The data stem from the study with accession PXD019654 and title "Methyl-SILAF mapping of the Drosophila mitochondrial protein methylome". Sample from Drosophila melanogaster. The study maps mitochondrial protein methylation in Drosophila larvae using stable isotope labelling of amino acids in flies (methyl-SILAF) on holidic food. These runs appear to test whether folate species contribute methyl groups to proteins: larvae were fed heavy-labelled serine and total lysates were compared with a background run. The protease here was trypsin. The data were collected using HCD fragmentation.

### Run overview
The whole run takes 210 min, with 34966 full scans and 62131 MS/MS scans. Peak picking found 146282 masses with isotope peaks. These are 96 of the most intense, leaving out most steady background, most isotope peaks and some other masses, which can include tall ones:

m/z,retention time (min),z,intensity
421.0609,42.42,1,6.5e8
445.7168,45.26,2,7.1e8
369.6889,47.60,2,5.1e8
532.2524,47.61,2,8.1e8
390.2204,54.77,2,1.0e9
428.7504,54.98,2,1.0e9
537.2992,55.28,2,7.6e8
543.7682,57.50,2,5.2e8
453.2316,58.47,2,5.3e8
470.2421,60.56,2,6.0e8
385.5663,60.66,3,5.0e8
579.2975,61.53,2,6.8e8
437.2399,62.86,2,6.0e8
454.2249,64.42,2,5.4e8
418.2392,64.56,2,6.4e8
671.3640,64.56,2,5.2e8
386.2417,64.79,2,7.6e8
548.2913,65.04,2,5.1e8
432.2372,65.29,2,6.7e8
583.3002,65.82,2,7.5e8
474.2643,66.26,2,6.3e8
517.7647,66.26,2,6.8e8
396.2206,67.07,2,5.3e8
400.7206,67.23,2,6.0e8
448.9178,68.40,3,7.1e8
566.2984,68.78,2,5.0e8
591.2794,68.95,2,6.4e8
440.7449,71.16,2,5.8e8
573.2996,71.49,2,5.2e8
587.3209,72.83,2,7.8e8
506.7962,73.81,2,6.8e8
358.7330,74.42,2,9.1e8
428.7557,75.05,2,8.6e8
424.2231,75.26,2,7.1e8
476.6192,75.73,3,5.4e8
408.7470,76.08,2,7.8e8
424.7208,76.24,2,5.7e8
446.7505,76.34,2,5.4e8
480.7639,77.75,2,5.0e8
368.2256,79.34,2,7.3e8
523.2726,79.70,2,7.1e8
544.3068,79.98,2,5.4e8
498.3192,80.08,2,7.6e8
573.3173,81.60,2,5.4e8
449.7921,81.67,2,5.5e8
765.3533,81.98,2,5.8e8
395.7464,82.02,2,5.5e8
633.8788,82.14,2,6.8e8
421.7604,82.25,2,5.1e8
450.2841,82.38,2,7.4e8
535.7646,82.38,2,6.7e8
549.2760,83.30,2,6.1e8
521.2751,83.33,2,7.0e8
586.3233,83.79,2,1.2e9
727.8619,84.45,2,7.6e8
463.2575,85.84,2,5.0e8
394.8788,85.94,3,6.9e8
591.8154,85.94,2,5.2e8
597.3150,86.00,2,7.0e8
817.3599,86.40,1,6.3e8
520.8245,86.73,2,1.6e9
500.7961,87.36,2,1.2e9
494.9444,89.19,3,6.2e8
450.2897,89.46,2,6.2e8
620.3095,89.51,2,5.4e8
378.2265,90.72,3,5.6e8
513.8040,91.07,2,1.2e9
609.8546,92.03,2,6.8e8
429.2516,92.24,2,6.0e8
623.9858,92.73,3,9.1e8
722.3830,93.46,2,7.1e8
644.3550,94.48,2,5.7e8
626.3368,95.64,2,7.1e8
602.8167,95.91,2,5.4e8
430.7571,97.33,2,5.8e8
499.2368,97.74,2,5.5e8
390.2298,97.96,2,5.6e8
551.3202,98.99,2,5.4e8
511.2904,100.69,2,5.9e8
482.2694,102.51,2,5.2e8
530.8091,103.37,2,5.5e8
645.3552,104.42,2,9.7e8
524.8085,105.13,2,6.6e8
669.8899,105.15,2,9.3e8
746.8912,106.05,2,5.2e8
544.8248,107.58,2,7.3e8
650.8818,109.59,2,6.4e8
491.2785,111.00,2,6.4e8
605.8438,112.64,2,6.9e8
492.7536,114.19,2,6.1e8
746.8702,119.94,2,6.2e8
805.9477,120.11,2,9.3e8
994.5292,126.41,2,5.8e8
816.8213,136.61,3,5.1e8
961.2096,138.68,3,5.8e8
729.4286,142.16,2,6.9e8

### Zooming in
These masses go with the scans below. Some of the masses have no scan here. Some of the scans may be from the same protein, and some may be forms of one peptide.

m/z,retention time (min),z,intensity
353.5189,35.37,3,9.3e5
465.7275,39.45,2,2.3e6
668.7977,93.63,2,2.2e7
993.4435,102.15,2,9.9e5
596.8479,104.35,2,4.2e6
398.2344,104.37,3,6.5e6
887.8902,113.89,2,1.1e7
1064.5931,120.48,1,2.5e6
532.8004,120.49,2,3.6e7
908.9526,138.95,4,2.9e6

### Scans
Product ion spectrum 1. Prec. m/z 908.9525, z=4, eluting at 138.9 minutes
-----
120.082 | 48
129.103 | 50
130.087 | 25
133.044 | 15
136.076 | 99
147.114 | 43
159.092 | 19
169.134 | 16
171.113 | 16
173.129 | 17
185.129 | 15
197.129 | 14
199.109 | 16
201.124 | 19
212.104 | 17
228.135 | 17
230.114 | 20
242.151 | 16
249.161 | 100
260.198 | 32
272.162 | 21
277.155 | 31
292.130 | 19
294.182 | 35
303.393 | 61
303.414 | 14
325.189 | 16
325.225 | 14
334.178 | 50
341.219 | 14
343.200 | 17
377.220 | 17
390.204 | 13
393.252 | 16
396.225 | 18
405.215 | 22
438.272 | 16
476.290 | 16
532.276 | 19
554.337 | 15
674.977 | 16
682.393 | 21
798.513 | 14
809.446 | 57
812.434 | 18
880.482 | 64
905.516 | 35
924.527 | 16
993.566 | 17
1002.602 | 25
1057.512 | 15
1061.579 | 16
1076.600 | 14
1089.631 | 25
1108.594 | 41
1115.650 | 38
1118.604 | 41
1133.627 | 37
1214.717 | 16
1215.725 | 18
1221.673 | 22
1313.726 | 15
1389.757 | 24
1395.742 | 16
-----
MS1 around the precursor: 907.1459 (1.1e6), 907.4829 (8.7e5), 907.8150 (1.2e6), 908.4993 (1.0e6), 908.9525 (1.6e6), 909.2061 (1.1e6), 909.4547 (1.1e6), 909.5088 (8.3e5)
Explained peaks: 147.114 = y1, 260.198 = y2, 554.337 = y4, 682.393 = y6, 924.527 = y8, 1061.579 = y9, 1118.604 = y10, 1389.757 = y13, 812.434 = y15++, 1057.512 = y19++, 277.155 = b2, 334.178 = b3, 405.215 = b4, 129.103 = y1-H2O, 130.087 = y1-NH3, 249.161 = a2, 377.220 = a4, 228.135 = GAV internal, 272.162 = AVT internal, 292.130 = YGA internal, 325.225 = PVK internal, 343.200 = VKD internal, 120.082 = Imm-F, 133.044 = Imm-C(cam), 136.076 = Imm-Y, 159.092 = Imm-W
Possible peptides:
* LYGAVTPVKDQSVC(+57.02)GSC(+57.02)WSFGTIGHLEGAFFLK via the M+1 peak [fairly confident, 85%]

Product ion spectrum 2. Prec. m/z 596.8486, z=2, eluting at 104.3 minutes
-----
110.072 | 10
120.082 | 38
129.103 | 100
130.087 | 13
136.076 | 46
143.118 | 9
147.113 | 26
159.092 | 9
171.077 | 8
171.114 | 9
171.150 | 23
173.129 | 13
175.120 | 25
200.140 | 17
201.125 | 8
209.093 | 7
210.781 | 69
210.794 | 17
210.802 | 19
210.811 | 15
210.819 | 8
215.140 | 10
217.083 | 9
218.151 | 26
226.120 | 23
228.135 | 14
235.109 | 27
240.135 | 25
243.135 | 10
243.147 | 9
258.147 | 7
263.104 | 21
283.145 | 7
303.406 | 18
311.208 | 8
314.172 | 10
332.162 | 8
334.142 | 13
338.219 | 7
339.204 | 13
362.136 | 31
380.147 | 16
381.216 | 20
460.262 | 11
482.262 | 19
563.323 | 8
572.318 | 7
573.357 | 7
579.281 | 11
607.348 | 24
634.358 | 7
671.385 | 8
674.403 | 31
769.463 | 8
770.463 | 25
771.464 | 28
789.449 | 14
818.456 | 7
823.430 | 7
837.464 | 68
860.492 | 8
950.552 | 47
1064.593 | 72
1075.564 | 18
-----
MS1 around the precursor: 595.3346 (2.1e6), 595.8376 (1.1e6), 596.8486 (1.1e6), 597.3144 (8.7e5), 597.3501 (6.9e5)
Explained peaks: 175.120 = y1, 573.357 = y4, 674.403 = y5, 837.464 = y6, 950.552 = y7, 1064.593 = y8, 243.147 = b2, 226.120 = b2-NH3, 338.219 = b3-H2O, 339.204 = b3-NH3, 136.076 = Imm-Y, 159.092 = Imm-W
Possible peptides:
* KNIYTLWVR [confident, 99%]

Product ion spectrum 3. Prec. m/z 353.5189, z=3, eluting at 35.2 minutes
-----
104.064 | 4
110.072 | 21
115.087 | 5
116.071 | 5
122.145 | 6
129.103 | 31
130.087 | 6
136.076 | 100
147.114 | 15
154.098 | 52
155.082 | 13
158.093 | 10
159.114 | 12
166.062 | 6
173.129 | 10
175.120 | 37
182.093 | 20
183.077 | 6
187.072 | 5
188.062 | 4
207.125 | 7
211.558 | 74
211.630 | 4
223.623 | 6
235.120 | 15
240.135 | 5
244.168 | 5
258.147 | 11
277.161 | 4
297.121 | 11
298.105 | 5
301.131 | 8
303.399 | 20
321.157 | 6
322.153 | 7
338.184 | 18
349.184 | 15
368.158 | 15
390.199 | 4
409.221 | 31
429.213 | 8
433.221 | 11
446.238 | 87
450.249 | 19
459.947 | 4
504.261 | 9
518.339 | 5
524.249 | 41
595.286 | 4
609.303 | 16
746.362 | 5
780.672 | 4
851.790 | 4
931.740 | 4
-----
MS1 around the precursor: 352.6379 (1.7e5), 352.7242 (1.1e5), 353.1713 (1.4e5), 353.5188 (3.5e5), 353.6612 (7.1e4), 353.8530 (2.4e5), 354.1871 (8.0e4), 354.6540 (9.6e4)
Explained peaks: 175.120 = y1, 349.184 = y3, 446.238 = y4, 223.623 = y4++, 609.303 = y5, 746.362 = y6, 450.249 = b4, 158.093 = y1-NH3, 429.213 = y4-NH3, 433.221 = b4-NH3, 390.199 = b7-H2O++, 322.153 = SPH internal, 110.072 = Imm-H, 136.076 = Imm-Y
Possible peptides:
* KSPHYPSSR [confident, 99%]

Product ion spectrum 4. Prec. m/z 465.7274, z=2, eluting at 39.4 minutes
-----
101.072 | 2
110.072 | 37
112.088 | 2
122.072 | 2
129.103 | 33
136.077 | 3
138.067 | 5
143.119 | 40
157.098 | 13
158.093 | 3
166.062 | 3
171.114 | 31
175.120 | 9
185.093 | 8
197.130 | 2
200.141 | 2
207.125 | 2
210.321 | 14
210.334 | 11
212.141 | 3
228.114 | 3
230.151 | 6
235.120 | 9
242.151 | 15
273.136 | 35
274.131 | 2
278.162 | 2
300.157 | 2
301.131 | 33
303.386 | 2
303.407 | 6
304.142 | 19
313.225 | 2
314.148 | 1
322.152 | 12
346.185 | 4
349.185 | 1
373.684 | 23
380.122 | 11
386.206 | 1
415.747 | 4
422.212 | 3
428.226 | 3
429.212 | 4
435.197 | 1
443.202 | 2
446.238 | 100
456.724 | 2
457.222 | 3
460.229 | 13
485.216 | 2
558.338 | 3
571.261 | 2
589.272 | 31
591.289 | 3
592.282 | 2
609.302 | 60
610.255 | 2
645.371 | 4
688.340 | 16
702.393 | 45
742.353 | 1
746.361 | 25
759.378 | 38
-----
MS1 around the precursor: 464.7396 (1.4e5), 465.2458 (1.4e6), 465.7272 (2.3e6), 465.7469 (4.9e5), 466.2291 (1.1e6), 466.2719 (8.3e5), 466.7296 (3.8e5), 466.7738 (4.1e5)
Relative to scan 3, this peptide measures about 128.09 Da lighter. Recurring here: that scan's y1, y3, y4, y5 and y6. Shifted by that mass: that scan's b4 to 322.152 (b3 here).
Explained peaks: 175.120 = y1, 349.185 = y3, 446.238 = y4, 609.302 = y5, 746.361 = y6, 373.684 = y6++, 422.212 = y7++, 185.093 = b2, 322.152 = b3, 485.216 = b4, 158.093 = y1-NH3, 428.226 = y4-H2O, 429.212 = y4-NH3, 591.289 = y5-H2O, 304.142 = b3-H2O, 157.098 = a2, 457.222 = a4, 456.724 = prec-H2O++, 207.125 = PH-CO internal, 235.120 = PH internal, 273.136 = HY-CO internal, 301.131 = HY internal, 110.072 = Imm-H, 112.088 = Imm-R-NH3, 136.077 = Imm-Y
Possible peptides:
* SPHYPSSR [confident, 99%]

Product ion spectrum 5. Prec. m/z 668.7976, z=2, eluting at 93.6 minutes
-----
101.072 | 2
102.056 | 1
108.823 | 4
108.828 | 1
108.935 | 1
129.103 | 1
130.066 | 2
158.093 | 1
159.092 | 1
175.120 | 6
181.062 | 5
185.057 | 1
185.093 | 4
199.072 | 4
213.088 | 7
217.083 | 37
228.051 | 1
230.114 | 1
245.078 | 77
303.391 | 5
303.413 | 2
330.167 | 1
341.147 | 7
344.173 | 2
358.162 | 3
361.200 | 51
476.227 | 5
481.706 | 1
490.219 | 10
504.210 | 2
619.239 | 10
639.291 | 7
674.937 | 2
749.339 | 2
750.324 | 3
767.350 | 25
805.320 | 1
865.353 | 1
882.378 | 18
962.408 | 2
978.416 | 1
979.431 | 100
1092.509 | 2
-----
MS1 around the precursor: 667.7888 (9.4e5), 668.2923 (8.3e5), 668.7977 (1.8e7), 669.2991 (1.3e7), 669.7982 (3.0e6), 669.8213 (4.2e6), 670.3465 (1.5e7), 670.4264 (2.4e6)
Explained peaks: 175.120 = y1, 361.200 = y2, 476.227 = y3, 639.291 = y4, 767.350 = y5, 882.378 = y6, 979.431 = y7, 490.219 = y7++, 1092.509 = y8, 245.078 = b2, 358.162 = b3, 158.093 = y1-NH3, 344.173 = y2-NH3, 749.339 = y5-H2O, 750.324 = y5-NH3, 865.353 = y6-NH3, 962.408 = y7-NH3, 481.706 = y7-NH3++, 217.083 = a2, 330.167 = a3, 185.093 = PD-CO internal, 213.088 = PD internal, 341.147 = PDQ internal, 504.210 = PDQY internal, 619.239 = PDQYD internal, 805.320 = PDQYDW internal, 101.072 = Imm-Q, 102.056 = Imm-E, 159.092 = Imm-W
Possible peptides:
* DEIPDQYDWR [confident, 99%]

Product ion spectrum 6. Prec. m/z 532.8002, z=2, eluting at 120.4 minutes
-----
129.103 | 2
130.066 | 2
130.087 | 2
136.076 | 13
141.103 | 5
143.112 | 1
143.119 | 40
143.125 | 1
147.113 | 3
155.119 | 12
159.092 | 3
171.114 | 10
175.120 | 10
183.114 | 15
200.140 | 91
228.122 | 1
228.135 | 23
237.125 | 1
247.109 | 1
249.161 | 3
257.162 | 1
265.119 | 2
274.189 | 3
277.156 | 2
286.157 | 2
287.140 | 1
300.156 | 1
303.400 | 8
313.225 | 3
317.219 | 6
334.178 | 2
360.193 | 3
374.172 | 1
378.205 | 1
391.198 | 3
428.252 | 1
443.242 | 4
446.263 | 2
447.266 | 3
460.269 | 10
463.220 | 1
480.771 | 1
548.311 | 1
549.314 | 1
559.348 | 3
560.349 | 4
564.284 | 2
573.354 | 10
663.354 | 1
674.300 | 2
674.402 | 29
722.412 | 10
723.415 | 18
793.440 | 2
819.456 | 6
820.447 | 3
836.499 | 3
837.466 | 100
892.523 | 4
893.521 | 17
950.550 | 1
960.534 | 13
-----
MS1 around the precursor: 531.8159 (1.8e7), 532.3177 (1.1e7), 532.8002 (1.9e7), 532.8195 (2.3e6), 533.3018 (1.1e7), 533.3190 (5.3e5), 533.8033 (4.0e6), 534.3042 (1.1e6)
Relative to scan 2, the neutral mass is about 128.10 Da lighter. Shared peaks include scan 2's y1, y4, y5, y6 and y7.
Explained peaks: 175.120 = y1, 274.189 = y2, 460.269 = y3, 573.354 = y4, 674.402 = y5, 837.466 = y6, 950.550 = y7, 228.135 = b2, 391.198 = b3, 257.162 = y2-NH3, 443.242 = y3-NH3, 819.456 = y6-H2O, 374.172 = b3-NH3, 200.140 = a2, 237.125 = YT-CO internal, 247.109 = YT-H2O internal, 249.161 = IY-CO internal, 265.119 = YT internal, 277.156 = IY internal, 286.157 = WV internal, 360.193 = IYT-H2O internal, 378.205 = IYT internal, 564.284 = YTLW internal, 136.076 = Imm-Y, 159.092 = Imm-W
Possible peptides:
* NIYTLWVR [confident, 99%]
Probable co-eluting peptide: GLGIYLEGLK [z=2] - 147.113 = y1, 171.114 = b2, 317.219 = y3, 446.263 = y4, 559.348 = y5, 722.412 = y6, 892.523 = y8

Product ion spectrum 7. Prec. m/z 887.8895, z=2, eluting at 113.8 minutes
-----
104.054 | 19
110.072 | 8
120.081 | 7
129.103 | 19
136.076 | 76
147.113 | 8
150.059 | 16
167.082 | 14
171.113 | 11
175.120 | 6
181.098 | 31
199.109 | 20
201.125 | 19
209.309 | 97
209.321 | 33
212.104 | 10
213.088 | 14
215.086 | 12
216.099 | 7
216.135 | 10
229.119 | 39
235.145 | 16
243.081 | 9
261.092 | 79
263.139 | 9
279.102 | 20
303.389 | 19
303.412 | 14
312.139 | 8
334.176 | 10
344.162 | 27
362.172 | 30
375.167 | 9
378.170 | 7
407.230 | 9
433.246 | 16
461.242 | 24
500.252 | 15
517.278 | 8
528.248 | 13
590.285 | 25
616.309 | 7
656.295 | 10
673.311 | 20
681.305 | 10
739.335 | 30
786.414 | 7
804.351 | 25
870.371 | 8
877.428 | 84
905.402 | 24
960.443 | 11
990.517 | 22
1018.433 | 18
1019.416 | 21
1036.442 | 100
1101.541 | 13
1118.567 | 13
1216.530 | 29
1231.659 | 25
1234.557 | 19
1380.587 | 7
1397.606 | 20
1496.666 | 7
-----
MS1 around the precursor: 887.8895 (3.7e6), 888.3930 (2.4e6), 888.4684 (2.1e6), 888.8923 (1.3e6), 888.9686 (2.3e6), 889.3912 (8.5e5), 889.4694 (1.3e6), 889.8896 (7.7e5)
Explained peaks: 150.059 = y1, 279.102 = y2, 378.170 = y3, 739.335 = y6, 870.371 = y7, 673.311 = b6, 804.351 = b7, 905.402 = b8, 1036.442 = b9, 1397.606 = b12, 1496.666 = b13, 261.092 = y2-H2O, 1018.433 = b9-H2O, 1019.416 = b9-NH3, 1216.530 = b11-H2O, 1380.587 = b12-NH3, 171.113 = PT-CO internal, 181.098 = PT-H2O internal, 199.109 = PT internal, 201.125 = VE-CO internal, 229.119 = VE internal, 235.145 = YV-CO internal, 263.139 = YV internal, 344.162 = PTY-H2O internal, 362.172 = PTY internal, 461.242 = PTYV internal, 590.285 = PTYVE internal, 104.054 = Imm-M, 136.076 = Imm-Y
Possible peptides:
* KNNC(+57.02)GVMTMPTYVEM [confident, 99%]

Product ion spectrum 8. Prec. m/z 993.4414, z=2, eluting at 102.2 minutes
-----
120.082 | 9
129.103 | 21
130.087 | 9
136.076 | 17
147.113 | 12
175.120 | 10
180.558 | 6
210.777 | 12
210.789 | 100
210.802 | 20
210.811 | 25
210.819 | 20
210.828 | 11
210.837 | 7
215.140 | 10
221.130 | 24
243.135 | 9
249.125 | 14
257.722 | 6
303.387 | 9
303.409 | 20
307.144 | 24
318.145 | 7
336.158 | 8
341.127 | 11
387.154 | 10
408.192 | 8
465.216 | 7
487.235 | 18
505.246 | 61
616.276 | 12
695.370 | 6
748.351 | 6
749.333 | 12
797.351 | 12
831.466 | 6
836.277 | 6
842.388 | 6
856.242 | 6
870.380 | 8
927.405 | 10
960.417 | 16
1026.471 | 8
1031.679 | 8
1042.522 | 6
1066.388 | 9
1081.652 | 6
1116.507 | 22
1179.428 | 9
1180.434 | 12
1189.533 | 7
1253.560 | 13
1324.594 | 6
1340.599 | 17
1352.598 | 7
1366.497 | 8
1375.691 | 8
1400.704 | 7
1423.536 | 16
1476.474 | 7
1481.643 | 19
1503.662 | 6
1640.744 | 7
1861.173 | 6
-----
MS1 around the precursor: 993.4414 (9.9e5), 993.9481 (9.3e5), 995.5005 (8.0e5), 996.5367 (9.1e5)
Explained peaks: 147.113 = y1, 307.144 = y2, 408.192 = y3, 505.246 = y4, 797.351 = y6, 960.417 = y7, 1116.507 = y9, 1253.560 = y10, 1340.599 = y11, 1503.662 = y12, 249.125 = b2, 336.158 = b3, 870.380 = b7, 927.405 = b8, 1026.471 = b9, 1189.533 = b10, 1352.598 = b11, 1481.643 = b12, 129.103 = y1-H2O, 130.087 = y1-NH3, 487.235 = y4-H2O, 616.276 = y5-H2O, 318.145 = b3-H2O, 465.216 = b4-H2O, 221.130 = a2, 842.388 = a7, 120.082 = Imm-F, 136.076 = Imm-Y
Possible peptides:
* TFSFYSHGVYYEPTC(+57.02)K [confident, 99%]

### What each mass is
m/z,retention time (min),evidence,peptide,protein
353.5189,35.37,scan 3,KSPHYPSSR,CtsK1
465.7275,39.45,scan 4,SPHYPSSR,CtsK1
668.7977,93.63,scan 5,DEIPDQYDWR,CtsK1
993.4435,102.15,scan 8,TFSFYSHGVYYEPTC(+57.02)K,CtsK1
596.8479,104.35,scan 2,KNIYTLWVR,CtsK1
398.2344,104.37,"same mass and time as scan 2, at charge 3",KNIYTLWVR,CtsK1
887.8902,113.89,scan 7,KNNC(+57.02)GVMTMPTYVEM,CtsK1
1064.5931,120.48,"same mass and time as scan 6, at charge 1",NIYTLWVR,CtsK1
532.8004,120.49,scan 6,NIYTLWVR,CtsK1
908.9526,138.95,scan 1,LYGAVTPVKDQSVC(+57.02)GSC(+57.02)WSFGTIGHLEGAFFLK via the M+1 peak,CtsK1

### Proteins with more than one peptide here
- Scans 1, 2, 3, 4, 5, 6, 7 and 8: 8 peptides of 26-29kD-proteinase (CtsK1, Q9V3U6). These scans cover residues 146-154, 157-165, 328-370, 474-489 and 535-549 of its 549 residues.